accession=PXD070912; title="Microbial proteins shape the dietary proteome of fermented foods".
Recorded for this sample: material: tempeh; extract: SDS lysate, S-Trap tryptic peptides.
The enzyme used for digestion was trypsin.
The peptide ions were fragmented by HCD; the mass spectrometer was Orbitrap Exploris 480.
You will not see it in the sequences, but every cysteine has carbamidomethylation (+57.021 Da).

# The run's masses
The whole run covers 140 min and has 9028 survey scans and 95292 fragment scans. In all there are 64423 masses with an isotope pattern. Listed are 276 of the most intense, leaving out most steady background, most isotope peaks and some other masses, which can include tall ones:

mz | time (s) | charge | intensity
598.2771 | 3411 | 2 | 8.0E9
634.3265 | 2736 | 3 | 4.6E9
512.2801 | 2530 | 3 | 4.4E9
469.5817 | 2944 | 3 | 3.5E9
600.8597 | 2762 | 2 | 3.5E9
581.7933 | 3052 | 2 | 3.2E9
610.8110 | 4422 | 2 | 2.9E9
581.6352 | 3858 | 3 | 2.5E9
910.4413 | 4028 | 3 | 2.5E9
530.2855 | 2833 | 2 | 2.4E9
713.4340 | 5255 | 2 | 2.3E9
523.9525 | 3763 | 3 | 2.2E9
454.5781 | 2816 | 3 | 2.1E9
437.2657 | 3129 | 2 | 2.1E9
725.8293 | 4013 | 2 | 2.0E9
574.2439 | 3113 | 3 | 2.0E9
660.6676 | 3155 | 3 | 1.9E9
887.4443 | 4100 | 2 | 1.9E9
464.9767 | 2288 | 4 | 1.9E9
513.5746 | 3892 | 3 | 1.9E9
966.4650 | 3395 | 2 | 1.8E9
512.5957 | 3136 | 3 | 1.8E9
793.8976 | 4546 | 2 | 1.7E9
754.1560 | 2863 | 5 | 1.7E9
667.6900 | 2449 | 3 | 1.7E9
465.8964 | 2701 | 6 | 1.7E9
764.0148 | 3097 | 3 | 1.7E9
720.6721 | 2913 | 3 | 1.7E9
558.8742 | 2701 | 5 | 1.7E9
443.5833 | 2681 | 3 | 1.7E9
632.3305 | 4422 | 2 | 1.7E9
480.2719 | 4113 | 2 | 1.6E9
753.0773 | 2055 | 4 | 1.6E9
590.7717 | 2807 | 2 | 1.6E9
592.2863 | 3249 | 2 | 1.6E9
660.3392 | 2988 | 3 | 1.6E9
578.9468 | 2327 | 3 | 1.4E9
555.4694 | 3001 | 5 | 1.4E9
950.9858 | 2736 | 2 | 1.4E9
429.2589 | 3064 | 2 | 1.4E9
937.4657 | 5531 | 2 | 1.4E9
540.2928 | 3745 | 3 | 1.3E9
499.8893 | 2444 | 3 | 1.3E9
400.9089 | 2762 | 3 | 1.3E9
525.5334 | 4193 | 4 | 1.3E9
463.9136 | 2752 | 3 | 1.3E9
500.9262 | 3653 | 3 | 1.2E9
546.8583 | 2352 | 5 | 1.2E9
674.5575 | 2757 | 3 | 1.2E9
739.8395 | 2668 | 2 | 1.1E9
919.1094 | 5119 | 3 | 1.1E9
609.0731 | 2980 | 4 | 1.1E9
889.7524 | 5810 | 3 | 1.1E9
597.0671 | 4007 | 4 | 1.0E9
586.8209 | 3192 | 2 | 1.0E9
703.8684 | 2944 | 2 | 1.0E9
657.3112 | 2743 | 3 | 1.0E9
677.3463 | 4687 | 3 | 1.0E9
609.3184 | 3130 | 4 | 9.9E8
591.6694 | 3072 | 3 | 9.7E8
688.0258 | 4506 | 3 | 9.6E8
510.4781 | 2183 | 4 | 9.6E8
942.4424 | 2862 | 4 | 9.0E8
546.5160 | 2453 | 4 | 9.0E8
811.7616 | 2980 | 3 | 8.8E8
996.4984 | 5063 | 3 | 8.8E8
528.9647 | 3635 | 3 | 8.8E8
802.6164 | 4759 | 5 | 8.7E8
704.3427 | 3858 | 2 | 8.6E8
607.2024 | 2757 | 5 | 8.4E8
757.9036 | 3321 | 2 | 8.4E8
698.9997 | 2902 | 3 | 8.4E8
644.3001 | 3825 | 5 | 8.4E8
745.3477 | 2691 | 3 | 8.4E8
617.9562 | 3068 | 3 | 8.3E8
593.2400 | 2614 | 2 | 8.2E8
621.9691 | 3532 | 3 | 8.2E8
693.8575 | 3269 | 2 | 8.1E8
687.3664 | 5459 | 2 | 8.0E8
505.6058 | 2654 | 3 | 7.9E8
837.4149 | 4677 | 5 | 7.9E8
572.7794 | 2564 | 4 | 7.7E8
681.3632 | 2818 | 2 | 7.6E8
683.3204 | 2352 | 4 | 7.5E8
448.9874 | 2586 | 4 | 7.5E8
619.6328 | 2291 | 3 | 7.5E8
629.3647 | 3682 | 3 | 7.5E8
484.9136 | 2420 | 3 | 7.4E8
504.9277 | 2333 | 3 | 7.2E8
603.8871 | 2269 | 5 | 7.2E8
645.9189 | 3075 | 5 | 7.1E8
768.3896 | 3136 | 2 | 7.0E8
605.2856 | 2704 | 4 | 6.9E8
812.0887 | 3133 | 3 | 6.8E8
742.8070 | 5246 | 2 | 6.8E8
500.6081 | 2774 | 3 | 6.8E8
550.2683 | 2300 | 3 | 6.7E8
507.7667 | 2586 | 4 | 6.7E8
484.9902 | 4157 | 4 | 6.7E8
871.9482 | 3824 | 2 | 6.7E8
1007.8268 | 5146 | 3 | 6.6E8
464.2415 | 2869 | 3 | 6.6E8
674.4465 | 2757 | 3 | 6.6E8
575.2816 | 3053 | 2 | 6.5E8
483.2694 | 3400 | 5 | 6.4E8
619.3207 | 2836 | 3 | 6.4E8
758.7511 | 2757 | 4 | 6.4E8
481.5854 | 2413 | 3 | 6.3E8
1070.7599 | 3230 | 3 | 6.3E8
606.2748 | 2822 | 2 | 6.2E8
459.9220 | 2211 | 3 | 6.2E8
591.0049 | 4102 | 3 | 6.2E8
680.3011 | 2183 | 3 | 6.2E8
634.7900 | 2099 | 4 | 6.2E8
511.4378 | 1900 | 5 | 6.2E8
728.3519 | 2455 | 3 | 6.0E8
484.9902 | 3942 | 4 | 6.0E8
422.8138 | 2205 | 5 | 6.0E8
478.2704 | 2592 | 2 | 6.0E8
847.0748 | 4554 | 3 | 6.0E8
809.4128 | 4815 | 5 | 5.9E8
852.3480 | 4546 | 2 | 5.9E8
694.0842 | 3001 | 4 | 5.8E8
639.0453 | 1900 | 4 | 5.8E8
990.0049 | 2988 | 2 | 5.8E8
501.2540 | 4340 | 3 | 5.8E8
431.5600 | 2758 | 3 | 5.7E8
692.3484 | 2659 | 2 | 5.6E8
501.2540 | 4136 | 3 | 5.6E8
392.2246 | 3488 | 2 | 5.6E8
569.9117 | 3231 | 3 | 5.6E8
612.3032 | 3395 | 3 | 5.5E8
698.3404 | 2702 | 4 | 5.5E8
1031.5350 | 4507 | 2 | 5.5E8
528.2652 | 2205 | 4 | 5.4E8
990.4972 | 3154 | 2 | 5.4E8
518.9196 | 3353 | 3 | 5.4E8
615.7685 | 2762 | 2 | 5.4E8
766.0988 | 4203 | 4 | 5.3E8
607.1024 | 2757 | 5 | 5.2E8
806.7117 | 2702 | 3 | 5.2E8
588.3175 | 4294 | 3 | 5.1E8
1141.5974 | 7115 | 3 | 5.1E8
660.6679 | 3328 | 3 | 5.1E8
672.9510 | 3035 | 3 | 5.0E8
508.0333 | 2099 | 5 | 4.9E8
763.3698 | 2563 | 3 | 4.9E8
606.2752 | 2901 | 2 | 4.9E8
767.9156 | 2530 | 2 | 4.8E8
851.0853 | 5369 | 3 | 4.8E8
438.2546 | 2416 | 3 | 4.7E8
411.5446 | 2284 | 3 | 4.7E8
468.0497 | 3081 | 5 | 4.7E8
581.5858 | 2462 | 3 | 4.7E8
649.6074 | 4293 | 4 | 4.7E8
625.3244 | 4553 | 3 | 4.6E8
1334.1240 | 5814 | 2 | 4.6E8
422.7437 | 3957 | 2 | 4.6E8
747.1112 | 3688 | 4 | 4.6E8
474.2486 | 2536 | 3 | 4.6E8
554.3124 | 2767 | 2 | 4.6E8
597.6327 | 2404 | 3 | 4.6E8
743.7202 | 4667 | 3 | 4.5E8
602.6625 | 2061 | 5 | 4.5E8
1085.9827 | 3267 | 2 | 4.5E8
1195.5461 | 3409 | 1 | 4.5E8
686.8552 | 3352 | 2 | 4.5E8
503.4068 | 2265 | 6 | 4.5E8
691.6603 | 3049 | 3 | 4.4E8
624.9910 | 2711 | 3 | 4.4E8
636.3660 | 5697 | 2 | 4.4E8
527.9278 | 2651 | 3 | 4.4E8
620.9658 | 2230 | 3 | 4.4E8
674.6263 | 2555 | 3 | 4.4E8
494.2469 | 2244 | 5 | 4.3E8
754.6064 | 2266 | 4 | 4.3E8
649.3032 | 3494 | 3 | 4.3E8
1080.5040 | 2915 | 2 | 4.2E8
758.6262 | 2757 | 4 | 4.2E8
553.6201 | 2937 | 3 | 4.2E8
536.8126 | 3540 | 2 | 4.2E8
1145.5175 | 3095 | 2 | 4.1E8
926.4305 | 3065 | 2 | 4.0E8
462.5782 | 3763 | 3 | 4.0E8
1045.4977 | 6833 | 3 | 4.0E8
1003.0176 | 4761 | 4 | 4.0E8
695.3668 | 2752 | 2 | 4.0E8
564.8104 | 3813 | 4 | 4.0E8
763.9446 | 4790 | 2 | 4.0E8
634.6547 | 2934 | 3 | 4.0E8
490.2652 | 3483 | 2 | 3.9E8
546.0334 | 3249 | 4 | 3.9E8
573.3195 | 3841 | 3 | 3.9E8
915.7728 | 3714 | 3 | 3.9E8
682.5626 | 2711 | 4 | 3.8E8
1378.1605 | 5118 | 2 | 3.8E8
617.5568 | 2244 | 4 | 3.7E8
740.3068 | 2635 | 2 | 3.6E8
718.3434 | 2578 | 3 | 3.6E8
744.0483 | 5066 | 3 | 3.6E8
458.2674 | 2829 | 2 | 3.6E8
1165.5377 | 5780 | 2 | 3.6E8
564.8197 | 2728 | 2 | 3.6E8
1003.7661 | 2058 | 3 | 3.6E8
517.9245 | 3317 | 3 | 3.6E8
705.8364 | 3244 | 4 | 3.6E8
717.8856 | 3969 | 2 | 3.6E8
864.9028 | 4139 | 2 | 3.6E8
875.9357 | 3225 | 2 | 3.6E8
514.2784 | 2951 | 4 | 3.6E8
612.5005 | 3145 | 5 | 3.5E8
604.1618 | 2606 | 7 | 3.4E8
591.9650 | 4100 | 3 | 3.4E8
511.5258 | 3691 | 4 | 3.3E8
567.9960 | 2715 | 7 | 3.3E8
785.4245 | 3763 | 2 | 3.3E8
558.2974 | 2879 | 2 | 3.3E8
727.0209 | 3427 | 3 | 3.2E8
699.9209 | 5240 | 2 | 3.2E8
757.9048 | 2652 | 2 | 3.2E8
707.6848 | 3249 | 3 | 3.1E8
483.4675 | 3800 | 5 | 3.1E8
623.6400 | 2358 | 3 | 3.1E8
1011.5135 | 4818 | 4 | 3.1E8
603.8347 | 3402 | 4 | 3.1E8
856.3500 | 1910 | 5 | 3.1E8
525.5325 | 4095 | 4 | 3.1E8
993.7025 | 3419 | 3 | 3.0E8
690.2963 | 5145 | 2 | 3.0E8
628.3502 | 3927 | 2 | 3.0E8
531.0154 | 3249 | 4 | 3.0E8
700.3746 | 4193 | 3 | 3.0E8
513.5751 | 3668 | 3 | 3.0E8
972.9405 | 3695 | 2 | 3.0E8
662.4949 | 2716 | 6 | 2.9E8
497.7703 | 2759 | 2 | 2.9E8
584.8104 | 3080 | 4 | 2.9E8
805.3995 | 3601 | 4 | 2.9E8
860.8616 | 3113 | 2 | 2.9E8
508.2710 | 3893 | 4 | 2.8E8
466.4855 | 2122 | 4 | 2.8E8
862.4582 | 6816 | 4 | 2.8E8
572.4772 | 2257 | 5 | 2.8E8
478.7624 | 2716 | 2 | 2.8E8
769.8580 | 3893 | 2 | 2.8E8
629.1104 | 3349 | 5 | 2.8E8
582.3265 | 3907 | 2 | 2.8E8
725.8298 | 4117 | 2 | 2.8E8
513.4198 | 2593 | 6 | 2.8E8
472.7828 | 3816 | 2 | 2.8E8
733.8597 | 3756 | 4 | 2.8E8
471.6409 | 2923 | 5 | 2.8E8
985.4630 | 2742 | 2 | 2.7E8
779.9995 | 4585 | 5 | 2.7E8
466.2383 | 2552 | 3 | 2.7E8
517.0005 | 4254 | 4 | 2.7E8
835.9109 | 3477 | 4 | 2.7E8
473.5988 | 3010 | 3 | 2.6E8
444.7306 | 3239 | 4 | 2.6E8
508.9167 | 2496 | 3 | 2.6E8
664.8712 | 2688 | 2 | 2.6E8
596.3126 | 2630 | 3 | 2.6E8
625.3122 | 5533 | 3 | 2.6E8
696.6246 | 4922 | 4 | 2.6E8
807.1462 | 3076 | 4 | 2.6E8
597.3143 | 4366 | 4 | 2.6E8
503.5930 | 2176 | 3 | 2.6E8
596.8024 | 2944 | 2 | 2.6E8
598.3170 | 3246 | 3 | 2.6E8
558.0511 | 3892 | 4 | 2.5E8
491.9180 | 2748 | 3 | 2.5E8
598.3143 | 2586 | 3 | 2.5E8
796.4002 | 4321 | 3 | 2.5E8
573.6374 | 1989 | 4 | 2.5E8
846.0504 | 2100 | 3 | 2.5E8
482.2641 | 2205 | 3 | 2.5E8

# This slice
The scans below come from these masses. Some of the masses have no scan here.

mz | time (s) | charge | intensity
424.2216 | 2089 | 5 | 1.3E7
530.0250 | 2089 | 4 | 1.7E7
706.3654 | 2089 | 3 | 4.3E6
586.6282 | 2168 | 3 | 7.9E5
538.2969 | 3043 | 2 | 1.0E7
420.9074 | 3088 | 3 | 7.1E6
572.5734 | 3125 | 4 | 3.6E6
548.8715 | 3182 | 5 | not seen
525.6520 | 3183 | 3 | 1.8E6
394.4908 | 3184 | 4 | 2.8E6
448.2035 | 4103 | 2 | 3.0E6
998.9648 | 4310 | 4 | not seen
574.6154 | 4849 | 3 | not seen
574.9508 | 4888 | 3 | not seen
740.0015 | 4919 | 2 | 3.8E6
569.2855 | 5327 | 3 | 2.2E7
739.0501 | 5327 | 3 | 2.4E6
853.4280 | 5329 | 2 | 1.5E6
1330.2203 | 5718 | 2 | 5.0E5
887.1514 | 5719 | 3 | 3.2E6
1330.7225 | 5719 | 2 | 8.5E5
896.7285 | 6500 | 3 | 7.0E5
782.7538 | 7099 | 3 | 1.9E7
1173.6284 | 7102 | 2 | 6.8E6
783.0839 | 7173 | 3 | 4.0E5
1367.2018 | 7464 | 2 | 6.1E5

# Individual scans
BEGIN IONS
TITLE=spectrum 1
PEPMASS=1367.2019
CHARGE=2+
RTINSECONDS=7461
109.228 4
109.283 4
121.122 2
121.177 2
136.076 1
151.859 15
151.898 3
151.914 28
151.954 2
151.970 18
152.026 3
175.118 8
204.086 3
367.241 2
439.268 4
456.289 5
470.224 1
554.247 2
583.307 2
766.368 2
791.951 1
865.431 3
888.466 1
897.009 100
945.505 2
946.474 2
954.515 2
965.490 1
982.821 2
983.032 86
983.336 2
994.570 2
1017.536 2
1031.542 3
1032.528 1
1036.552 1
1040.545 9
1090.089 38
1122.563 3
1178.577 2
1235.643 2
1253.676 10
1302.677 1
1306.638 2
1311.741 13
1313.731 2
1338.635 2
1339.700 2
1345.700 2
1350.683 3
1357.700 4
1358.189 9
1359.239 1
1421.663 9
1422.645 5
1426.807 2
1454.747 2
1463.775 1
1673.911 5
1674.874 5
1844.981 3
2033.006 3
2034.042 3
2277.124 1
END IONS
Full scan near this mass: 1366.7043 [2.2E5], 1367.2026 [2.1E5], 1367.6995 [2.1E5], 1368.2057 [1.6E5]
Ion assignments: 766.368 [y6], 865.431 [y7], 888.466 [b9], 946.474 [y8-H2O], 1017.536 [y9-H2O], 1122.563 [y10], 1235.643 [y11], 1350.683 [y12], 1357.700 [parent-H2O²⁺], 1358.189 [parent-NH3²⁺], 1463.775 [y13], 1673.911 [y15], 1844.981 [y17], 2033.006 [y19]
Call: VSEGTLLGMGNPLLDISAVVDEDFLK picked at isotope +1 (favoured, 65%) / VSEGTLLGMGN[+0.9840]PLLDISAVVDEDFLK (outside chance, 25%)
A deamidated peptide is hard to tell from a heavier isotope of the unmodified one.

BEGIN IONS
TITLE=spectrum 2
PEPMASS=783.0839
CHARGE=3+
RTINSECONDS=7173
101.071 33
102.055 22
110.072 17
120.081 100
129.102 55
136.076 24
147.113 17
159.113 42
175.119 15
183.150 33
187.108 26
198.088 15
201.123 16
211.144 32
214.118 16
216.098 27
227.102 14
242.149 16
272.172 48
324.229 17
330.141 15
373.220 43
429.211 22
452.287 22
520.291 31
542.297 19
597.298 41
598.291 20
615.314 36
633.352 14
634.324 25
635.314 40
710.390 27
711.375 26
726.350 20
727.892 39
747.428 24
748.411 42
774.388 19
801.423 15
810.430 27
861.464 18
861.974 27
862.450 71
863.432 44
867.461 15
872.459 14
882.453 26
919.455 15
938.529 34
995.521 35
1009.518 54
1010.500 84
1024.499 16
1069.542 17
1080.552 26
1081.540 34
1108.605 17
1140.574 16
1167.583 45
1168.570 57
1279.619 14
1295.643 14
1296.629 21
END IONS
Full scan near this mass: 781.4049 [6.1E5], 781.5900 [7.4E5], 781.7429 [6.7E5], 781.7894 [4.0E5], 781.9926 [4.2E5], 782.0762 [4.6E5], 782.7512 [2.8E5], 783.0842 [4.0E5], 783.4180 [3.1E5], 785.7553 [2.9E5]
Ion assignments: 101.071 [imm Q], 120.081 [imm F], 159.113 [a2], 175.119 [y1], 183.150 [internal LP-CO], 187.108 [b2], 198.088 [internal SQ-H2O], 211.144 [internal LP], 214.118 [internal NV], 216.098 [internal SQ], 242.149 [internal LQ], 272.172 [y2], 324.229 [internal LPL], 330.141 [internal SQN], 373.220 [y3], 429.211 [internal VSQN], 452.287 [internal PLLQ], 520.291 [y4], 597.298 [b6-H2O], 598.291 [b6-NH3], 615.314 [b6], 635.314 [y5], 710.390 [b7-H2O], 711.375 [b7-NH3], 748.411 [y6], 801.423 [y14-H2O²⁺], 810.430 [y14²⁺], 863.432 [y7], 938.529 [b9], 1010.500 [y8], 1081.540 [y9], 1168.570 [y10], 1279.619 [y11-NH3], 1296.629 [y11]
Call: SVSQNVLPLLQSAFDLN[+0.9840]FTPR (secure, 98%)

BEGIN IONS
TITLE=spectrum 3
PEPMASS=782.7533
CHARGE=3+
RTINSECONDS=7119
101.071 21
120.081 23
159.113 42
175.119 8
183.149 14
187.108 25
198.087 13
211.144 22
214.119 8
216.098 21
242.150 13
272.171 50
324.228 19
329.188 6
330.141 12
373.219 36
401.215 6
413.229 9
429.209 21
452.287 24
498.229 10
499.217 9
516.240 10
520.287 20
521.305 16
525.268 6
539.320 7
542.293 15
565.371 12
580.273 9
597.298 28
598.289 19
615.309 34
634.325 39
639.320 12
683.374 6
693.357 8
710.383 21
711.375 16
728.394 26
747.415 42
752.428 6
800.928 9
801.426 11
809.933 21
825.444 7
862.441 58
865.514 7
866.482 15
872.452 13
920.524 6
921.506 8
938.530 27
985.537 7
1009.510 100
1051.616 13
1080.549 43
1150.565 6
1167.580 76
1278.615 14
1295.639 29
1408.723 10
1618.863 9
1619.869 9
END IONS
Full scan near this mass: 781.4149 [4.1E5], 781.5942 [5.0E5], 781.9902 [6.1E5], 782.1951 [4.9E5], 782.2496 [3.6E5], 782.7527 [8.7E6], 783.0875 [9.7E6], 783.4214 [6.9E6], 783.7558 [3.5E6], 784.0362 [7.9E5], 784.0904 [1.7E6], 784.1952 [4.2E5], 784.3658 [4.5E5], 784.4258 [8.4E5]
Compared with scan 2, this peptide measures about 0.99 Da lighter. The peaks in common include that scan's b2, b6, b9, y1, y2, y3 and y4. Shifted by that mass: that scan's y5 to 634.325, y6 to 747.415, y7 to 862.441, y8 to 1009.510, y9 to 1080.549.
Ion assignments: 101.071 [imm Q], 120.081 [imm F], 159.113 [a2], 175.119 [y1], 183.149 [internal LP-CO], 187.108 [b2], 198.087 [internal SQ-H2O], 211.144 [internal LP], 214.119 [internal NV], 216.098 [internal SQ], 242.150 [internal LQ], 272.171 [y2], 324.228 [internal LPL], 330.141 [internal SQN], 373.219 [y3], 429.209 [internal VSQN], 452.287 [internal PLLQ], 498.229 [b5-H2O], 499.217 [b5-NH3], 516.240 [b5], 520.287 [y4], 539.320 [internal PLLQS], 597.298 [b6-H2O], 615.309 [b6], 634.325 [y5], 639.320 [y11-H2O²⁺], 710.383 [b7-H2O], 728.394 [b7], 747.415 [y6], 800.928 [y14-H2O²⁺], 801.426 [y14-NH3²⁺], 809.933 [y14²⁺], 825.444 [b8], 862.441 [y7], 866.482 [y15²⁺], 920.524 [b9-H2O], 921.506 [b9-NH3], 938.530 [b9], 1009.510 [y8], 1051.616 [b10], 1080.549 [y9], 1167.580 [y10], 1278.615 [y11-NH3], 1295.639 [y11], 1408.723 [y12], 1618.863 [y14], 1619.869 [y14 M+1]
Call: SVSQNVLPLLQSAFDLNFTPR (secure, 99%)

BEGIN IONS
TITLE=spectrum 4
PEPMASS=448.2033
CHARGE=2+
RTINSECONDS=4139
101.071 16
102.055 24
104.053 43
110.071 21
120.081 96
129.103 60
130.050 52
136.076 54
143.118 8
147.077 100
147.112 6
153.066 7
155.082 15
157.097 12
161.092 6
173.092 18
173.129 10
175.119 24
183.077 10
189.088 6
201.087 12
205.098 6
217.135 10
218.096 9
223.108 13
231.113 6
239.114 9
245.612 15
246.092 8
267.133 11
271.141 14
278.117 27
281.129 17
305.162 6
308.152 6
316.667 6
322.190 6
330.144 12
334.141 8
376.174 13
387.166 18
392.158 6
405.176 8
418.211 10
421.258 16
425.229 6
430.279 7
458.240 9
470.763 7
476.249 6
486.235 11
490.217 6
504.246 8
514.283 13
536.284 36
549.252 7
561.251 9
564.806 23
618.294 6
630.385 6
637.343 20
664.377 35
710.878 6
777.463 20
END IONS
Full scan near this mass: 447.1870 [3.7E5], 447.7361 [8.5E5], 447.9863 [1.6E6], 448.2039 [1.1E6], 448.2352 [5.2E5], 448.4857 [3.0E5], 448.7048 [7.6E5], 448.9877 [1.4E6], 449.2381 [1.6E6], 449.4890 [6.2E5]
Ion assignments: 101.071 [imm Q], 102.055 [a1], 104.053 [imm M], 120.081 [imm F], 129.103 [internal GV-CO], 130.050 [y1-NH3], 147.077 [y1], 157.097 [internal GV], 173.092 [a2], 183.077 [b2-H2O], 201.087 [b2], 205.098 [internal FG], 218.096 [internal NM-CO], 246.092 [internal NM], 271.141 [internal GVN], 278.117 [y2], 330.144 [b3-H2O], 387.166 [b4-H2O], 392.158 [y3], 405.176 [b4], 418.211 [internal FGVN], 476.249 [a5], 486.235 [b5-H2O], 504.246 [b5], 618.294 [b6]
Call: EAFGVNMQ (probable, 95%)

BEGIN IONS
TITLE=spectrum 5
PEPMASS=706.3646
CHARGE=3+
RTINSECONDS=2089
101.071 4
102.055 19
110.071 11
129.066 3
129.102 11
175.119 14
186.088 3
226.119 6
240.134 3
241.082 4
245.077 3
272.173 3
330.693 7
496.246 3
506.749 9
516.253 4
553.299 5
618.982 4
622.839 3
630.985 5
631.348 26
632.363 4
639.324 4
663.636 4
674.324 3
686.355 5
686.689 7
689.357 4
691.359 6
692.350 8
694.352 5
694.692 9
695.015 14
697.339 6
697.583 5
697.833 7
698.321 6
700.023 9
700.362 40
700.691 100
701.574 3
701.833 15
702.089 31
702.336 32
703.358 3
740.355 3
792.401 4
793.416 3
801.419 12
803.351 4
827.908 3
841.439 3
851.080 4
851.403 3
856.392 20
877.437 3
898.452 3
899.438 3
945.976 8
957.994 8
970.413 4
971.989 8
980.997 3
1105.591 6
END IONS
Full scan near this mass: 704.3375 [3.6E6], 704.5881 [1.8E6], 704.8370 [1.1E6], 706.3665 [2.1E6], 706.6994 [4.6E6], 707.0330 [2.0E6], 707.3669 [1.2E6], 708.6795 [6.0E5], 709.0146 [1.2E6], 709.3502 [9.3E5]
Ion assignments: 101.071 [imm Q], 110.071 [imm H], 175.119 [y1], 186.088 [b2], 226.119 [internal PQ], 506.749 [b9²⁺], 516.253 [b5], 553.299 [y8²⁺], 622.839 [y9-NH3²⁺], 631.348 [y9²⁺], 694.352 [b12-H2O²⁺], 700.362 [parent-H2O³⁺], 700.691 [parent-NH3³⁺], 703.358 [b12²⁺], 801.419 [y12²⁺], 841.439 [b14²⁺], 856.392 [b8], 898.452 [b15²⁺], 957.994 [y15-NH3²⁺], 971.989 [b16²⁺], 1105.591 [y8]
Call: GQSSRPQDRHQKIYNFR (secure, 99%)

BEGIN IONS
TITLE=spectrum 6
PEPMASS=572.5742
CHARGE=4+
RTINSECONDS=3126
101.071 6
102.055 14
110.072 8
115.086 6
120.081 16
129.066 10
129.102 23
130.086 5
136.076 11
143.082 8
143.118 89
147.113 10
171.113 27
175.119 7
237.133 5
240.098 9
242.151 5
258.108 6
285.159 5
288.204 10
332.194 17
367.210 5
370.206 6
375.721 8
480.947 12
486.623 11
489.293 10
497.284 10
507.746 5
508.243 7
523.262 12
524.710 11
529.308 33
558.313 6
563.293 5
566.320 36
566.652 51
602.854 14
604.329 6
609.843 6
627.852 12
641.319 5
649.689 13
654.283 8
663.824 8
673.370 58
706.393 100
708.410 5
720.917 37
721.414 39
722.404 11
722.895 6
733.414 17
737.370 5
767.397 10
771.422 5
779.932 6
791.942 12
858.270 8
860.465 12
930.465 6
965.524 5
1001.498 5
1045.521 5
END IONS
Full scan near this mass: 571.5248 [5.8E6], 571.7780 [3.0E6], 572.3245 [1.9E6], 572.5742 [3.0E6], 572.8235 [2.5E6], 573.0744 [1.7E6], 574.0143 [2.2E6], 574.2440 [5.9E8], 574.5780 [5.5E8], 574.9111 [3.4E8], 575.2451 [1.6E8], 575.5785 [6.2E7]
Ion assignments: 102.055 [imm E], 110.072 [imm H], 129.102 [y1-H2O], 130.086 [y1-NH3], 143.118 [a2], 147.113 [y1], 171.113 [b2], 285.159 [internal VAN], 558.313 [y20⁴⁺], 627.852 [y11²⁺], 649.689 [y17³⁺], 673.370 [y18³⁺], 706.393 [y19³⁺], 791.942 [y14²⁺], 860.465 [y15²⁺], 965.524 [y17-NH3²⁺]
Call: GLVANLHAEKPPKEVTVEVEK (probable, 90%)

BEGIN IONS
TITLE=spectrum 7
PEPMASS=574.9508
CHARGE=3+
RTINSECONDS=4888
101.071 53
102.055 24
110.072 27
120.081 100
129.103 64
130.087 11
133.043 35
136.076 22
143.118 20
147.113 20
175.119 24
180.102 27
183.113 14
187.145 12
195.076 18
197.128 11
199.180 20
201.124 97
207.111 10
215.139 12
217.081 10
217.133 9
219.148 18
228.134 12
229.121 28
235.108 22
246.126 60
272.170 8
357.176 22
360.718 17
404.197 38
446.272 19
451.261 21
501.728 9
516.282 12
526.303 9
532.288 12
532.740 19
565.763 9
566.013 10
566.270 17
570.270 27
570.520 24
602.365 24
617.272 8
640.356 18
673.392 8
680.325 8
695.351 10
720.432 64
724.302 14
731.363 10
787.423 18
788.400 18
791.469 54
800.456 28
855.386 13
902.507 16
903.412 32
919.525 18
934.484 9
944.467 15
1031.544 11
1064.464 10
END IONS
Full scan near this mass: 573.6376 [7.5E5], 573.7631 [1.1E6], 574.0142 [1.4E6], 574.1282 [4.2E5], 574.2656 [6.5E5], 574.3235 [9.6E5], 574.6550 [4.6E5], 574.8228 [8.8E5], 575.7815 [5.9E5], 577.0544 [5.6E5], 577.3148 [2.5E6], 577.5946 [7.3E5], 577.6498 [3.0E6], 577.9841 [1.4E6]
Ion assignments: 110.072 [imm H], 120.081 [imm F], 175.119 [y1], 197.128 [b2-CH4SO], 516.282 [y8²⁺], 526.303 [y4], 640.356 [y5], 731.363 [y12²⁺], 787.423 [y6], 934.484 [y7], 1031.544 [y8], 1064.464 [b9-H2O]
Call: LM[+15.9949]DLDSPFFNTLHR picked at isotope +1 (probable, 90%)

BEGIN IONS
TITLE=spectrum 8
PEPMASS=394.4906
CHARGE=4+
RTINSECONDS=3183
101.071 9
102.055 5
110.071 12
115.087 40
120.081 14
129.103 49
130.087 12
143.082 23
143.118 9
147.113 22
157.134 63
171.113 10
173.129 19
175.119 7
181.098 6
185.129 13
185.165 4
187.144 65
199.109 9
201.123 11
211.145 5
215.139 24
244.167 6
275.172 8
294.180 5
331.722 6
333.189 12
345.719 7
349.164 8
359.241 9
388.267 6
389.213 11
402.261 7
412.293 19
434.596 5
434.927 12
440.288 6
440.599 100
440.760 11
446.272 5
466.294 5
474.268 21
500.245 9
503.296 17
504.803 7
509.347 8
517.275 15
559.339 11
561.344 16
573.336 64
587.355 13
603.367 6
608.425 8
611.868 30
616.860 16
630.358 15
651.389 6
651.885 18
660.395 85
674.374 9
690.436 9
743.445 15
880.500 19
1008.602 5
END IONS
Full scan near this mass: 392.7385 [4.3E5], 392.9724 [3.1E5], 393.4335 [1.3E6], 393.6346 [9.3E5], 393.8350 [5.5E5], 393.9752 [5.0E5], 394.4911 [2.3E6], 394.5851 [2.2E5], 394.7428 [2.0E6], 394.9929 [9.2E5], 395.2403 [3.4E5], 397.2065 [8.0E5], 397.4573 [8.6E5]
Ion assignments: 101.071 [imm Q], 110.071 [imm H], 115.087 [a2], 129.103 [y1-H2O], 130.087 [y1-NH3], 143.082 [b2], 147.113 [y1], 157.134 [internal AI-CO], 171.113 [internal PT-CO], 181.098 [internal PT-H2O], 185.129 [internal AI], 187.144 [internal TI-CO], 199.109 [internal PT], 201.123 [y2-NH3], 211.145 [internal IP], 215.139 [internal TI], 275.172 [y3], 389.213 [y4], 440.288 [internal PTIK], 440.599 [y12³⁺], 500.245 [y5-NH3], 504.803 [y9²⁺], 517.275 [y5], 561.344 [y10²⁺], 611.868 [y11²⁺], 630.358 [y6], 651.389 [y12-H2O²⁺], 651.885 [y12-NH3²⁺], 660.395 [y12²⁺], 690.436 [internal PTIKHL], 743.445 [y7], 880.500 [y8], 1008.602 [y9]
Call: AAIPTIKHLIQNGAK (secure, 99%)

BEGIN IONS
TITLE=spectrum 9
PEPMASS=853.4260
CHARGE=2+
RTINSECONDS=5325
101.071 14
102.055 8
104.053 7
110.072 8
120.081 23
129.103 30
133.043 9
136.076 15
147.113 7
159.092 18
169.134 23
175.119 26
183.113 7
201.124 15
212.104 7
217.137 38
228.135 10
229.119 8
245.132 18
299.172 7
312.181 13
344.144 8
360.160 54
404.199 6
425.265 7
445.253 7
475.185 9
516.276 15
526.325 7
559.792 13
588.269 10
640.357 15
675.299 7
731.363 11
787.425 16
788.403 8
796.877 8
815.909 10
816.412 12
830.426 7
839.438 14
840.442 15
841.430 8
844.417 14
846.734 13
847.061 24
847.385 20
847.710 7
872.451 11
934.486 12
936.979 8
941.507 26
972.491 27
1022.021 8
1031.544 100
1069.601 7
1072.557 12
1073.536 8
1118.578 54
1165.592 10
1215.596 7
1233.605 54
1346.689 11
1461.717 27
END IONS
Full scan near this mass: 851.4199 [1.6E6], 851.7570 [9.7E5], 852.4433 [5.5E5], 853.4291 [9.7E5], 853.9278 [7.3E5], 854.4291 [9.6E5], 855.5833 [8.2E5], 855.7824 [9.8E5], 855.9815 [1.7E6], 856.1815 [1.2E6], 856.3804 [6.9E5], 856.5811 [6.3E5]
Ion assignments: 104.053 [imm M], 110.072 [imm H], 120.081 [imm F], 175.119 [y1], 201.124 [internal DL-CO], 217.137 [a2], 229.119 [internal DL], 245.132 [b2], 312.181 [y2], 344.144 [internal DLD], 360.160 [b3], 425.265 [y3], 475.185 [internal MDLD], 516.276 [y8²⁺], 559.792 [y9²⁺], 588.269 [b5], 640.357 [y5], 675.299 [b6], 731.363 [y12²⁺], 787.425 [y6], 796.877 [y13²⁺], 844.417 [parent-H2O²⁺], 934.486 [y7], 1031.544 [y8], 1118.578 [y9], 1215.596 [y10-H2O], 1233.605 [y10], 1346.689 [y11], 1461.717 [y12]
Call: LMDLDSPFFNTLHR (secure, 99%)

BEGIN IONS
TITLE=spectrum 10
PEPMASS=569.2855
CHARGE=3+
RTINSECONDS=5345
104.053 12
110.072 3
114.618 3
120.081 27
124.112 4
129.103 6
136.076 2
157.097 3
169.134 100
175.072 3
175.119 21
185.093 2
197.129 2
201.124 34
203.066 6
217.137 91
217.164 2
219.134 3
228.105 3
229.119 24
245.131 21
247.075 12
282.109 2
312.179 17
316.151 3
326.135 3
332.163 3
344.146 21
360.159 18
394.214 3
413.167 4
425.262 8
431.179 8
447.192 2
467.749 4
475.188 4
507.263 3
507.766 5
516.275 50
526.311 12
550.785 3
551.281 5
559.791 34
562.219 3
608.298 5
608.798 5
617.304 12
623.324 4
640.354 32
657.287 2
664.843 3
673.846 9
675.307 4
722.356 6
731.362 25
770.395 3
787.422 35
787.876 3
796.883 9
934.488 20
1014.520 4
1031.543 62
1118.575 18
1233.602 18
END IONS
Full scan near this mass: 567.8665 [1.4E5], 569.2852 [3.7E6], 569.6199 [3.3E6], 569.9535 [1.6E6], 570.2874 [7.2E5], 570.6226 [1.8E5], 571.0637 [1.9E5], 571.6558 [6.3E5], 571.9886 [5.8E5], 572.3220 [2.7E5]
The same neutral mass as scan 9, at another charge and at about the same time. Recurring here: that scan's y7, y8, y8²⁺, y9, y9²⁺, y10, y12²⁺ and y13²⁺.
Ion assignments: 104.053 [imm M], 110.072 [imm H], 120.081 [imm F], 157.097 [internal SP-CO], 175.072 [internal DS-CO], 175.119 [y1], 185.093 [internal SP], 201.124 [internal DL-CO], 203.066 [internal DS], 217.137 [a2], 229.119 [internal DL], 245.131 [b2], 247.075 [internal MD], 312.179 [y2], 316.151 [internal LDS], 332.163 [a3], 344.146 [internal DLD], 360.159 [b3], 394.214 [y6²⁺], 425.262 [y3], 431.179 [internal DLDS], 467.749 [y7²⁺], 475.188 [internal MDLD], 507.766 [y8-NH3²⁺], 516.275 [y8²⁺], 526.311 [y4], 550.785 [y9-H2O²⁺], 551.281 [y9-NH3²⁺], 559.791 [y9²⁺], 608.298 [y10-H2O²⁺], 608.798 [y10-H2O²⁺ M+1], 617.304 [y10²⁺], 623.324 [y5-NH3], 640.354 [y5], 657.287 [b6-H2O], 664.843 [y11-H2O²⁺], 673.846 [y11²⁺], 675.307 [b6], 722.356 [y12-H2O²⁺], 731.362 [y12²⁺], 770.395 [y6-NH3], 787.422 [y6], 787.876 [y13-H2O²⁺], 796.883 [y13²⁺], 934.488 [y7], 1014.520 [y8-NH3], 1031.543 [y8], 1118.575 [y9], 1233.602 [y10]
Call: LMDLDSPFFNTLHR (secure, 99%)

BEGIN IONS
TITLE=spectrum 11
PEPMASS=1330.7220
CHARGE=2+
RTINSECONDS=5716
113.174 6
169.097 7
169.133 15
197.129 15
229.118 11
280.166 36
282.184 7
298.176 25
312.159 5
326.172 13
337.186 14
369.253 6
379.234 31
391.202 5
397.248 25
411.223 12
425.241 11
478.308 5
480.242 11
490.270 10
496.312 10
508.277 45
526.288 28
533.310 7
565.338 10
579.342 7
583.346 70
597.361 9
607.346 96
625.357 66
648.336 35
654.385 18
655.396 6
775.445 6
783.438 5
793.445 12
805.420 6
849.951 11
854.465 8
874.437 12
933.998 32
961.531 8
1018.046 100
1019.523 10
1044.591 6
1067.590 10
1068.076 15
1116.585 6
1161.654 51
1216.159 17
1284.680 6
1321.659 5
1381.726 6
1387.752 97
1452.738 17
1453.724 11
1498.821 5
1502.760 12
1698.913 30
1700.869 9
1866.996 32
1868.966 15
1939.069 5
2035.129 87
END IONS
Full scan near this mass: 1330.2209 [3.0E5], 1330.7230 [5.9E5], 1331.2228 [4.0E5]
Ion assignments: 169.097 [internal PA], 169.133 [internal PV-CO], 197.129 [internal PV], 229.118 [b2], 282.184 [internal PLA], 298.176 [a3], 326.172 [b3], 337.186 [internal PAPA], 379.234 [internal PPLA], 397.248 [a4], 411.223 [internal PLAE], 425.241 [b4], 508.277 [b5-H2O], 526.288 [b5], 533.310 [internal PAPAPV], 565.338 [y5-H2O], 583.346 [y5], 597.361 [a6], 607.346 [b6-H2O], 625.357 [b6], 654.385 [y6], 775.445 [b8-H2O], 793.445 [b8], 849.951 [y16²⁺], 854.465 [y8], 933.998 [y18²⁺], 961.531 [b10], 1018.046 [y20²⁺], 1067.590 [y21²⁺], 1161.654 [y11], 1216.159 [y24²⁺], 1387.752 [y13], 1502.760 [y14], 1698.913 [y16], 1866.996 [y18]
Call: VEPVTVPAPAPVDPEPPLAEAPPLEK picked at isotope +1 (secure, 99%)

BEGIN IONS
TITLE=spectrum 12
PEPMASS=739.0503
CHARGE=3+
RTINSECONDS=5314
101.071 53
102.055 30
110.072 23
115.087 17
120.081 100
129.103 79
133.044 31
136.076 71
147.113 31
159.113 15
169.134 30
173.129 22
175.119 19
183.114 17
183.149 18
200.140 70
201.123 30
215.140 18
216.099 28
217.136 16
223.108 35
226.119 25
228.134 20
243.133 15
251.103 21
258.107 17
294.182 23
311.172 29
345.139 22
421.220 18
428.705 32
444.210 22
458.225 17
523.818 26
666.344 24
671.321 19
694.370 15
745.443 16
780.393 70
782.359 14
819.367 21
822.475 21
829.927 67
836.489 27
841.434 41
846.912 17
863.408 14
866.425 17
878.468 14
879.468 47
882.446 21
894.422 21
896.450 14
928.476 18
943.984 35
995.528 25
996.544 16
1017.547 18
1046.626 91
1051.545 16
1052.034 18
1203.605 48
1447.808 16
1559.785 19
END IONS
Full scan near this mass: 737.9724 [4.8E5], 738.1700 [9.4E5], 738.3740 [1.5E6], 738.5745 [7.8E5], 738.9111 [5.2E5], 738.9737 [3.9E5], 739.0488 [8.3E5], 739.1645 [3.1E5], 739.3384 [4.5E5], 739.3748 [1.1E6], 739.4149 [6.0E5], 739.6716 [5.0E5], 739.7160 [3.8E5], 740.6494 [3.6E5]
Ion assignments: 101.071 [imm Q], 102.055 [imm E], 120.081 [imm F], 129.103 [y1-H2O], 136.076 [imm Y], 147.113 [y1], 173.129 [a2], 183.114 [b2-H2O], 201.123 [b2], 294.182 [y2], 311.172 [b3-H2O], 345.139 [internal SQE], 444.210 [internal SQEV], 458.225 [b4], 694.370 [y12²⁺], 780.393 [y14²⁺], 829.927 [y15²⁺], 879.468 [y16²⁺], 943.984 [y17²⁺], 1017.547 [y8], 1203.605 [y10], 1559.785 [y14]
Call: ISQEVVGDALGEEFKGYVFK (secure, 99%)

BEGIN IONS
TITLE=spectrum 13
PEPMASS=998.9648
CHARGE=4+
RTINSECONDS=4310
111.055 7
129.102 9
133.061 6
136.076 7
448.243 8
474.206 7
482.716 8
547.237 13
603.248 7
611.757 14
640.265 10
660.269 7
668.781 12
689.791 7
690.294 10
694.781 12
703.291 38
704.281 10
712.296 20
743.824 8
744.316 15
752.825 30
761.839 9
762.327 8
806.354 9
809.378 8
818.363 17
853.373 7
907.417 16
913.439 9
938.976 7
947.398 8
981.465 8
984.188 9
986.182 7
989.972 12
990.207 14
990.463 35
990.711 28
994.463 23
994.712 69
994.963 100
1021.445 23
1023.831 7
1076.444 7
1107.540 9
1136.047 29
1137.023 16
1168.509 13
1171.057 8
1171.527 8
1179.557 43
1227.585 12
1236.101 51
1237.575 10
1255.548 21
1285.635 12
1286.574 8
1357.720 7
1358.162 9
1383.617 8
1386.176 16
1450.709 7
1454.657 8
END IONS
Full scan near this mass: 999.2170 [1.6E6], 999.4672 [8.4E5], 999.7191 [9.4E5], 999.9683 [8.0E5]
Ion assignments: 129.102 [y1-H2O], 448.243 [y4], 474.206 [b8-NH3²⁺], 482.716 [b8²⁺], 547.237 [b9²⁺], 603.248 [b10-NH3²⁺], 611.757 [b10²⁺], 640.265 [b11²⁺], 660.269 [b12-NH3²⁺], 668.781 [b12²⁺], 690.294 [b6-NH3], 703.291 [b13-H2O²⁺], 712.296 [b13²⁺], 752.825 [b14-H2O²⁺], 761.839 [b14²⁺], 806.354 [y7], 809.378 [b22³⁺], 818.363 [b15²⁺], 853.373 [b16-NH3²⁺], 907.417 [y8], 913.439 [b25³⁺], 947.398 [b8-NH3], 981.465 [y17-H2O²⁺], 990.463 [y17²⁺], 994.463 [parent-H2O⁴⁺], 994.712 [parent-NH3⁴⁺], 994.963 [parent-NH3⁴⁺ M+1], 1021.445 [y9], 1076.444 [b9-NH3], 1107.540 [y19²⁺], 1136.047 [y20²⁺], 1168.509 [y10], 1171.057 [y21-NH3²⁺], 1179.557 [y21²⁺], 1227.585 [y22-NH3²⁺], 1236.101 [y22²⁺], 1255.548 [y11], 1285.635 [y23²⁺], 1383.617 [y12], 1386.176 [y26²⁺], 1450.709 [y27²⁺], 1454.657 [y13]
Call: QGQHQQQEEEGGSVLSGFSKHFLAQSFNTNEDTAEK (secure, 99%)

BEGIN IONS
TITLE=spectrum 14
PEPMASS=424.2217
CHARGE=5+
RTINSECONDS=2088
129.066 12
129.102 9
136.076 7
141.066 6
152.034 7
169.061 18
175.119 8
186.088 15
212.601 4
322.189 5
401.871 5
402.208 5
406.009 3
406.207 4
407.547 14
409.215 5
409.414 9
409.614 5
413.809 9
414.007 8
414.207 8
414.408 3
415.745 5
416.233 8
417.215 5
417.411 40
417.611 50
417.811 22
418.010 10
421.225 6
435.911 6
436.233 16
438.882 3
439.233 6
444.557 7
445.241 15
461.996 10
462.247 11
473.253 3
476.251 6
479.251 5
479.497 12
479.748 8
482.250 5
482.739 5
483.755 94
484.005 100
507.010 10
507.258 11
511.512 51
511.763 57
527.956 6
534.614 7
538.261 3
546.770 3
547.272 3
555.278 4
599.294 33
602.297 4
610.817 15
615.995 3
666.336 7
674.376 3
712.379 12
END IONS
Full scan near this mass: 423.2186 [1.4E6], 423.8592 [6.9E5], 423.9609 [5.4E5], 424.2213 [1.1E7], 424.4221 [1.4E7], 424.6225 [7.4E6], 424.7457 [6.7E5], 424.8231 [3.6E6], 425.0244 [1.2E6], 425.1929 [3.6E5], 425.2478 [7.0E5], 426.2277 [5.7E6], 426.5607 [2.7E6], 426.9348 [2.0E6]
Ion assignments: 136.076 [imm Y], 169.061 [b2-NH3], 175.119 [y1], 186.088 [b2], 322.189 [y2], 436.233 [y3], 534.614 [y12³⁺], 599.294 [y4], 712.379 [y5]
Call: GQSSRPQDRHQKIYNFR (probable, 90%)

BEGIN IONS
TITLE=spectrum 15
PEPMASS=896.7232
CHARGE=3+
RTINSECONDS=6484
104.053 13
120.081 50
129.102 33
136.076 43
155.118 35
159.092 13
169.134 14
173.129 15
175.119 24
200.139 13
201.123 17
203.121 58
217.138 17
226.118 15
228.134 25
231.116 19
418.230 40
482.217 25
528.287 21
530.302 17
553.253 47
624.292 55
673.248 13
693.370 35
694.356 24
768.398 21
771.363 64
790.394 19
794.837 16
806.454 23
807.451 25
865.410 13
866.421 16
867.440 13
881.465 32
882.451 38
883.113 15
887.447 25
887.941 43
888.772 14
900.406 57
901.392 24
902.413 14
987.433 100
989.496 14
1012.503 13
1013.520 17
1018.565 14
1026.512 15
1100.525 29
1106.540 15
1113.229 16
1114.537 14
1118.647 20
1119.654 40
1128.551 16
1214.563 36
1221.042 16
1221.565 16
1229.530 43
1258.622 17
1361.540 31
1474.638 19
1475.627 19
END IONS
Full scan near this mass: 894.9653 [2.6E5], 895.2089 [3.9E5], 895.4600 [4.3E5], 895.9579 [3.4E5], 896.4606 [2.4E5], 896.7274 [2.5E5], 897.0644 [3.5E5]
Ion assignments: 104.053 [imm M], 120.081 [imm F], 173.129 [internal LS-CO], 175.119 [y1], 200.139 [internal IN-CO], 201.123 [internal LS], 203.121 [a2], 228.134 [internal IN], 231.116 [b2], 482.217 [y3], 553.253 [y4], 624.292 [y5], 771.363 [y6], 794.837 [b14²⁺], 900.406 [y7], 987.433 [y8], 1100.525 [y9], 1214.563 [y10], 1221.042 [y21-NH3²⁺], 1229.530 [y21²⁺], 1361.540 [b12], 1474.638 [b13]
Call: VMDDLDTDHDGFINLSEFAAFCR (probable, 90%)

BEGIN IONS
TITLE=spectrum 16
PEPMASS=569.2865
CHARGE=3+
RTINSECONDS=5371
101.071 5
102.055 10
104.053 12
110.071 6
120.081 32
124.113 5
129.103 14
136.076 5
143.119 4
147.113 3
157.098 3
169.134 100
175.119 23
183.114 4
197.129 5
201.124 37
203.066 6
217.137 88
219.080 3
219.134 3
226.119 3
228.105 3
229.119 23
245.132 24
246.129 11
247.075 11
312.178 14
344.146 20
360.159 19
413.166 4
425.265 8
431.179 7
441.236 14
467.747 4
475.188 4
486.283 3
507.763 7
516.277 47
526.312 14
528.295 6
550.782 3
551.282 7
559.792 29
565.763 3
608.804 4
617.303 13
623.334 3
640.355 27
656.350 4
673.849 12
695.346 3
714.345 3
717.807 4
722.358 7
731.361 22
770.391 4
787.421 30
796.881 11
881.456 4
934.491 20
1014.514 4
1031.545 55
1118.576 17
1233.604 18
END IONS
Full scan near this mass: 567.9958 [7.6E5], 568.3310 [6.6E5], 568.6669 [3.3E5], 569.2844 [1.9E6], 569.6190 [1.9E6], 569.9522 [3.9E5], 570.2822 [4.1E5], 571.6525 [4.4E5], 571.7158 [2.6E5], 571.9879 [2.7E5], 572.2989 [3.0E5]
The same neutral mass as scan 9, at another charge. Recurring here: scan 9's y7, y8, y8²⁺, y9, y9²⁺, y10, y12²⁺ and y13²⁺.
Ion assignments: 104.053 [imm M], 110.071 [imm H], 120.081 [imm F], 175.119 [y1], 201.124 [internal DL-CO], 203.066 [internal DS], 217.137 [a2], 219.080 [internal MD-CO], 229.119 [internal DL], 245.132 [b2], 247.075 [internal MD], 312.178 [y2], 344.146 [internal DLD], 360.159 [b3], 425.265 [y3], 431.179 [internal DLDS], 467.747 [y7²⁺], 475.188 [internal MDLD], 507.763 [y8-NH3²⁺], 516.277 [y8²⁺], 526.312 [y4], 550.782 [y9-H2O²⁺], 551.282 [y9-NH3²⁺], 559.792 [y9²⁺], 617.303 [y10²⁺], 640.355 [y5], 673.849 [y11²⁺], 722.358 [y12-H2O²⁺], 731.361 [y12²⁺], 770.391 [y6-NH3], 787.421 [y6], 796.881 [y13²⁺], 934.491 [y7], 1014.514 [y8-NH3], 1031.545 [y8], 1118.576 [y9], 1233.604 [y10]
Call: LMDLDSPFFNTLHR (secure, 99%)

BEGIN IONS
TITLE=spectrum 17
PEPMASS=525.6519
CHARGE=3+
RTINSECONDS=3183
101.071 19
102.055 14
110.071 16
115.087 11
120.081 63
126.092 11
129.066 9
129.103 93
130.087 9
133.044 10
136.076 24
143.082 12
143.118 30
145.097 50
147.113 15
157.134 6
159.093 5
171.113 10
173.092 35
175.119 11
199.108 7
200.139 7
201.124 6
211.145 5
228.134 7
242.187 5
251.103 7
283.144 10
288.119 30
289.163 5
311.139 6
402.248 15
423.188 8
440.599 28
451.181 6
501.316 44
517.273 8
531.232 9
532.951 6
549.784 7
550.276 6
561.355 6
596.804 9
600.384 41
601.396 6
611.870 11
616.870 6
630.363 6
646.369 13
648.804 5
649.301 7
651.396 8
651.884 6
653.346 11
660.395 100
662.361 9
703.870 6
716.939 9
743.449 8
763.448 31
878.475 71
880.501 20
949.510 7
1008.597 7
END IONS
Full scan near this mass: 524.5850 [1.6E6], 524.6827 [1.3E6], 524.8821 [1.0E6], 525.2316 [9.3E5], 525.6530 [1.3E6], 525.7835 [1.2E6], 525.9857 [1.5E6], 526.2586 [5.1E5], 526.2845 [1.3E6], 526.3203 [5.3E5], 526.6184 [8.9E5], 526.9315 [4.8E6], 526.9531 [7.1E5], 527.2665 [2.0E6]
The same neutral mass as scan 8, in a different charge state and at about the same time. Shared peaks include that scan's y5, y6, y7, y8, y9, y11²⁺, y12²⁺ and y12³⁺.
Ion assignments: 101.071 [imm Q], 110.071 [imm H], 115.087 [a2], 129.103 [y1-H2O], 130.087 [y1-NH3], 143.082 [b2], 147.113 [y1], 200.139 [y2-H2O], 201.124 [y2-NH3], 440.599 [y12³⁺], 517.273 [y5], 611.870 [y11²⁺], 630.363 [y6], 651.396 [y12-H2O²⁺], 651.884 [y12-NH3²⁺], 660.395 [y12²⁺], 716.939 [y13²⁺], 743.449 [y7], 880.501 [y8], 1008.597 [y9]
Call: AAIPTIKHLIQNGAK (secure, 99%)

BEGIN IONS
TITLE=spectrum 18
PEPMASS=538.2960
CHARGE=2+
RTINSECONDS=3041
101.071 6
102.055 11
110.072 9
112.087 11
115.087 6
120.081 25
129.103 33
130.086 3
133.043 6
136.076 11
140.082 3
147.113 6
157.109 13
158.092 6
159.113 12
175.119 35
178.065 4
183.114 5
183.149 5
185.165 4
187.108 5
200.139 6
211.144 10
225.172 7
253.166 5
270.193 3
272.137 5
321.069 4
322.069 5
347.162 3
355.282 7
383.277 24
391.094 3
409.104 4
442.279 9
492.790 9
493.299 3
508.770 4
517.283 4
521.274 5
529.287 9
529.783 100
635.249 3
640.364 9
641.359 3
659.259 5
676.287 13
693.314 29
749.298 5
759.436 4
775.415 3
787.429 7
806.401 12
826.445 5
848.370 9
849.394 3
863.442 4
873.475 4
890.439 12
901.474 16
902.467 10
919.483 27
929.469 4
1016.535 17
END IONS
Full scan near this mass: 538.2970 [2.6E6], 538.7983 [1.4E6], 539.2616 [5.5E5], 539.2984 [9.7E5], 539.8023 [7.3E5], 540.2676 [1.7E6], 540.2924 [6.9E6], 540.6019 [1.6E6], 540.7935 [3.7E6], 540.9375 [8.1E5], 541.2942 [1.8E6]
Ion assignments: 112.087 [imm R-NH3], 120.081 [imm F], 133.043 [imm C(cam)], 157.109 [y1-H2O], 158.092 [y1-NH3], 175.119 [y1], 183.149 [internal IP-CO], 211.144 [internal IP], 253.166 [b2-NH3], 270.193 [b2], 272.137 [y2-NH3], 347.162 [y5²⁺], 355.282 [a3], 383.277 [b3], 529.287 [parent-H2O²⁺], 529.783 [parent-NH3²⁺], 640.364 [b5], 676.287 [y5-NH3], 693.314 [y5], 759.436 [a6], 787.429 [b6], 806.401 [y6], 873.475 [a7], 901.474 [b7], 919.483 [y7]
Call: RLIPCFNR (secure, 99%)

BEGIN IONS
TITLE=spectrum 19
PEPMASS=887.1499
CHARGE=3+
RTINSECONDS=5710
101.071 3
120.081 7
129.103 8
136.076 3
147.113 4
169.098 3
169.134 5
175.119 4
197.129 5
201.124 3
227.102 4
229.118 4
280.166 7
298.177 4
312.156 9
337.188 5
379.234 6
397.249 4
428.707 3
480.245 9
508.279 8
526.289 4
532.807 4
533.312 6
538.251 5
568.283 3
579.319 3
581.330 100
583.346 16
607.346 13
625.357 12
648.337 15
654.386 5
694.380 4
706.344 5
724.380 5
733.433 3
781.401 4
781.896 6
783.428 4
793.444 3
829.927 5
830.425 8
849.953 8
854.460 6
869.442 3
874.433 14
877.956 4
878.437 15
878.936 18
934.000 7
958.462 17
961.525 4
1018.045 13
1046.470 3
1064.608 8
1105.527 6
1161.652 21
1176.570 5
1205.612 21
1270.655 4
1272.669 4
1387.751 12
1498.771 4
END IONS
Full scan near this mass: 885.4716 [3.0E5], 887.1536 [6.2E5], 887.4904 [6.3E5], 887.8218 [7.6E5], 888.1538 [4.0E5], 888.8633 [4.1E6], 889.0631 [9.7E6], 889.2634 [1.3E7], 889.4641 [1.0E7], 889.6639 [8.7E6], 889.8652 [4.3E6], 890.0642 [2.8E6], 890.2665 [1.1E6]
Ion assignments: 129.103 [y1-H2O], 147.113 [y1], 169.098 [internal PA], 169.134 [internal PV-CO], 197.129 [internal PV], 201.124 [a2], 227.102 [internal EP], 229.118 [b2], 298.177 [a3], 312.156 [internal PVD], 337.188 [internal PAPA], 379.234 [internal PPLA], 397.249 [internal PVTV], 480.245 [internal PAPVD], 508.279 [b5-H2O], 526.289 [b5], 532.807 [y10²⁺], 533.312 [internal PAPAPV], 538.251 [internal PVDPE], 579.319 [internal PPLAEA], 581.330 [y11²⁺], 583.346 [y5], 607.346 [b6-H2O], 625.357 [b6], 654.386 [y6], 694.380 [y13²⁺], 783.428 [y7], 793.444 [b8], 849.953 [y16²⁺], 854.460 [y8], 934.000 [y18²⁺], 961.525 [b10], 1018.045 [y20²⁺], 1064.608 [y10], 1161.652 [y11], 1387.751 [y13], 1498.771 [b15]
Call: VEPVTVPAPAPVDPEPPLAEAPPLEK (secure, 99%)

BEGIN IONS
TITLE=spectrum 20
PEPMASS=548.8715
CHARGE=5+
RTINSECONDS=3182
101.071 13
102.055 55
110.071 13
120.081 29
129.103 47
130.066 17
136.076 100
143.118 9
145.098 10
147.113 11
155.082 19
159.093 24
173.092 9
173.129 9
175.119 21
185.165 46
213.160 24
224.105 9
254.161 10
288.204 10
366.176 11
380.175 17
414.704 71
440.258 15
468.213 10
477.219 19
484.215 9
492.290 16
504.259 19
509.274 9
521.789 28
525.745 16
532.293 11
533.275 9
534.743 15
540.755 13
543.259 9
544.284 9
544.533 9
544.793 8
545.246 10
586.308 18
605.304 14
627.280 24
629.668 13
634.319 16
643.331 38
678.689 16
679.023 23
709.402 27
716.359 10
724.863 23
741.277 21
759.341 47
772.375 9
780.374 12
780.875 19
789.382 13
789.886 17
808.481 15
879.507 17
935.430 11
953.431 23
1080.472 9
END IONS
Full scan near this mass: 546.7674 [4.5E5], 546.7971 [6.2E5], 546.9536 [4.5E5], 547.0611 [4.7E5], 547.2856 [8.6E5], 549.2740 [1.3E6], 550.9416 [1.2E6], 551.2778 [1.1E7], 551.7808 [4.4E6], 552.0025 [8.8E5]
Ion assignments: 101.071 [imm Q], 102.055 [imm E], 110.071 [imm H], 136.076 [imm Y], 175.119 [y1], 185.165 [a2], 213.160 [b2], 440.258 [y7²⁺], 468.213 [b9-H2O²⁺], 477.219 [b9²⁺], 521.789 [y8²⁺], 525.745 [b10²⁺], 586.308 [y9²⁺], 605.304 [b6-H2O], 634.319 [y10-H2O²⁺], 643.331 [y10²⁺], 709.402 [y5], 716.359 [y11-NH3²⁺], 724.863 [y11²⁺], 780.374 [y12-H2O²⁺], 780.875 [y12-NH3²⁺], 789.382 [y12²⁺], 789.886 [y12²⁺ M+1], 808.481 [y6], 879.507 [y7], 935.430 [b9-H2O], 953.431 [b9]
Call: LVASDHQDSPLEYNEYAVYDKKR (secure, 99%)

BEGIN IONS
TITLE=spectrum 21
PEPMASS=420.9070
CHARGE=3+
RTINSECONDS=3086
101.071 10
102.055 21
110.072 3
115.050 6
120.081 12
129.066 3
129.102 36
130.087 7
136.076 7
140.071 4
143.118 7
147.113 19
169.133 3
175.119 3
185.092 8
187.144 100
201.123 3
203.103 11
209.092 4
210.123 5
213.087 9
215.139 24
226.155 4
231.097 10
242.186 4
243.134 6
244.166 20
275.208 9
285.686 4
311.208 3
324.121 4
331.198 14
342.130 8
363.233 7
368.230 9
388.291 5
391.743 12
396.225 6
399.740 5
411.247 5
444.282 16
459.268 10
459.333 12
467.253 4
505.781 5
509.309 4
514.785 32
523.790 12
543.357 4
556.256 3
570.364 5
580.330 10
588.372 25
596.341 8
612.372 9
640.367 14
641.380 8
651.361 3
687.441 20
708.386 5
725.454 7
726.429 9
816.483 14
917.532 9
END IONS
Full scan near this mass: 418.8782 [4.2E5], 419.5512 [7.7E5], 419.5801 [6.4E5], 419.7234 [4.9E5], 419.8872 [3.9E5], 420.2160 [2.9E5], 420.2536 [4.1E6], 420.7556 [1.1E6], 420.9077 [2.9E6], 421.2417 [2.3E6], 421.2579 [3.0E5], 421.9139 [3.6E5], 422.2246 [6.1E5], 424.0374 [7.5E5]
Ion assignments: 102.055 [imm E], 129.102 [y1-H2O], 130.087 [y1-NH3], 147.113 [y1], 187.144 [a2], 203.103 [internal ET-CO], 213.087 [internal ET-H2O], 215.139 [b2], 231.097 [internal ET], 242.186 [internal LK], 243.134 [internal LE], 275.208 [y2], 285.686 [y5-H2O²⁺], 388.291 [y3], 399.740 [y7-H2O²⁺], 459.268 [y8²⁺], 459.333 [y4], 514.785 [y9-H2O²⁺], 523.790 [y9²⁺], 556.256 [b5-H2O], 570.364 [y5-H2O], 580.330 [y10²⁺], 588.372 [y5], 687.441 [y6], 816.483 [y7], 917.532 [y8]
Call: TLETEVEALKK (secure, 99%)

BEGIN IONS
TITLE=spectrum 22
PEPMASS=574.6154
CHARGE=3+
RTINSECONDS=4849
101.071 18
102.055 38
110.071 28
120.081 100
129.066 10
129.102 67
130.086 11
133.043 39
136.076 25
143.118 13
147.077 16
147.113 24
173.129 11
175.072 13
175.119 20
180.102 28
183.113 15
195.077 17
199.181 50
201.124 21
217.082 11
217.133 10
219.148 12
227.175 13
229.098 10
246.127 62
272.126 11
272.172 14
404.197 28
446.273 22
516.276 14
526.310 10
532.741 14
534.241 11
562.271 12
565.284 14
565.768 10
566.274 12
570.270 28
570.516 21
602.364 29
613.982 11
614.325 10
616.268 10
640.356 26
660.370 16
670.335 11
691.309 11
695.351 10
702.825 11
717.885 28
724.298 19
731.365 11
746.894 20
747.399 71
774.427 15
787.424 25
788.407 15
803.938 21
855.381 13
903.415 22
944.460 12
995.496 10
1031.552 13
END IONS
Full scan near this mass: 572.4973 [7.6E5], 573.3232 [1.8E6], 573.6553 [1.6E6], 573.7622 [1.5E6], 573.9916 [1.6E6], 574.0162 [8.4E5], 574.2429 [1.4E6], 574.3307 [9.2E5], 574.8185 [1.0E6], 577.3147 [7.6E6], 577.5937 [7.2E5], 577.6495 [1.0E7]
Against scan 16, this peptide measures about 15.99 Da heavier. Shared peaks include that scan's y1, y4, y5, y6, y8, y8²⁺ and y12²⁺.
Ion assignments: 110.071 [imm H], 120.081 [imm F], 175.119 [y1], 516.276 [y8²⁺], 526.310 [y4], 640.356 [y5], 691.309 [b6], 731.365 [y12²⁺], 787.424 [y6], 1031.552 [y8]
Call: LM[+15.9949]DLDSPFFNTLHR (probable, 90%)

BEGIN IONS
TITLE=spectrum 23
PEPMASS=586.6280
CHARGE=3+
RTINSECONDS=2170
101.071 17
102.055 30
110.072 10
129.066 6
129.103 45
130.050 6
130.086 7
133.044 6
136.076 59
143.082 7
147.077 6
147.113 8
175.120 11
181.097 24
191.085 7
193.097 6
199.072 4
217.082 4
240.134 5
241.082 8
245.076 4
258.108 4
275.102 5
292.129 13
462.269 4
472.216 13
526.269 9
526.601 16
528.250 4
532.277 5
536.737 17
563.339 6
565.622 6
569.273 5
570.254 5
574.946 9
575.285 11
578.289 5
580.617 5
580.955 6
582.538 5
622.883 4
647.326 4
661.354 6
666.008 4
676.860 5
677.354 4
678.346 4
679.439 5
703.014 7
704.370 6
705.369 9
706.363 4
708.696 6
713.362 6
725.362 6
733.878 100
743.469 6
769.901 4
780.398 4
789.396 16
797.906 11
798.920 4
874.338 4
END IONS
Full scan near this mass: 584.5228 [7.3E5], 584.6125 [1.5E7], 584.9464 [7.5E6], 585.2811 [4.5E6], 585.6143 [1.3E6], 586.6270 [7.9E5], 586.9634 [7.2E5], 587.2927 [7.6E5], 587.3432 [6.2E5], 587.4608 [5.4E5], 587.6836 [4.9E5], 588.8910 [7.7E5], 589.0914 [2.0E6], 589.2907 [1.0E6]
Ion assignments: 101.071 [imm Q], 110.072 [imm H], 136.076 [imm Y], 175.120 [y1], 275.102 [b2-NH3], 292.129 [b2], 462.269 [y4], 532.277 [y10-H2O²⁺], 580.955 [parent-NH3³⁺], 676.860 [y13²⁺], 705.369 [y14²⁺], 725.362 [y15-NH3²⁺], 733.878 [y15²⁺], 789.396 [y16-NH3²⁺], 797.906 [y16²⁺]
Call: YQGGSALRGPHGDVSTR (probable, 90%)

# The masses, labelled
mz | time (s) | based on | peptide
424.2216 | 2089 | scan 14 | GQSSRPQDRHQKIYNFR
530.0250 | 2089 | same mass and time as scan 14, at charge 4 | GQSSRPQDRHQKIYNFR
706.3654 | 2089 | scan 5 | GQSSRPQDRHQKIYNFR
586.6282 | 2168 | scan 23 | YQGGSALRGPHGDVSTR
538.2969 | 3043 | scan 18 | RLIPCFNR
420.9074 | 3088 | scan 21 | TLETEVEALKK
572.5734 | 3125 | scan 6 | GLVANLHAEKPPKEVTVEVEK
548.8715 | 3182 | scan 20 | LVASDHQDSPLEYNEYAVYDKKR
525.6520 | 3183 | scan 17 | AAIPTIKHLIQNGAK
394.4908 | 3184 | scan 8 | AAIPTIKHLIQNGAK
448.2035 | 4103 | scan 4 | EAFGVNMQ
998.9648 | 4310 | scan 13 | QGQHQQQEEEGGSVLSGFSKHFLAQSFNTNEDTAEK
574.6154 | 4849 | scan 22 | LM[+15.9949]DLDSPFFNTLHR
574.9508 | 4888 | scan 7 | LM[+15.9949]DLDSPFFNTLHR picked at isotope +1
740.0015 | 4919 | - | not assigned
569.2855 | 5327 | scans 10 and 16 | LMDLDSPFFNTLHR
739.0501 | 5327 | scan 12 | ISQEVVGDALGEEFKGYVFK
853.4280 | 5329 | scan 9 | LMDLDSPFFNTLHR
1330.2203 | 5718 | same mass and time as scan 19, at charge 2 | VEPVTVPAPAPVDPEPPLAEAPPLEK
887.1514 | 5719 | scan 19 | VEPVTVPAPAPVDPEPPLAEAPPLEK
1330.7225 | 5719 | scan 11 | VEPVTVPAPAPVDPEPPLAEAPPLEK picked at isotope +1
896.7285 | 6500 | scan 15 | VMDDLDTDHDGFINLSEFAAFCR
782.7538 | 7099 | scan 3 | SVSQNVLPLLQSAFDLNFTPR
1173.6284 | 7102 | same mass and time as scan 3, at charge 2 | SVSQNVLPLLQSAFDLNFTPR
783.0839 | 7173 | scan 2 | SVSQNVLPLLQSAFDLN[+0.9840]FTPR
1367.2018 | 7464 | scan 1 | VSEGTLLGMGNPLLDISAVVDEDFLK picked at isotope +1 (uncertain)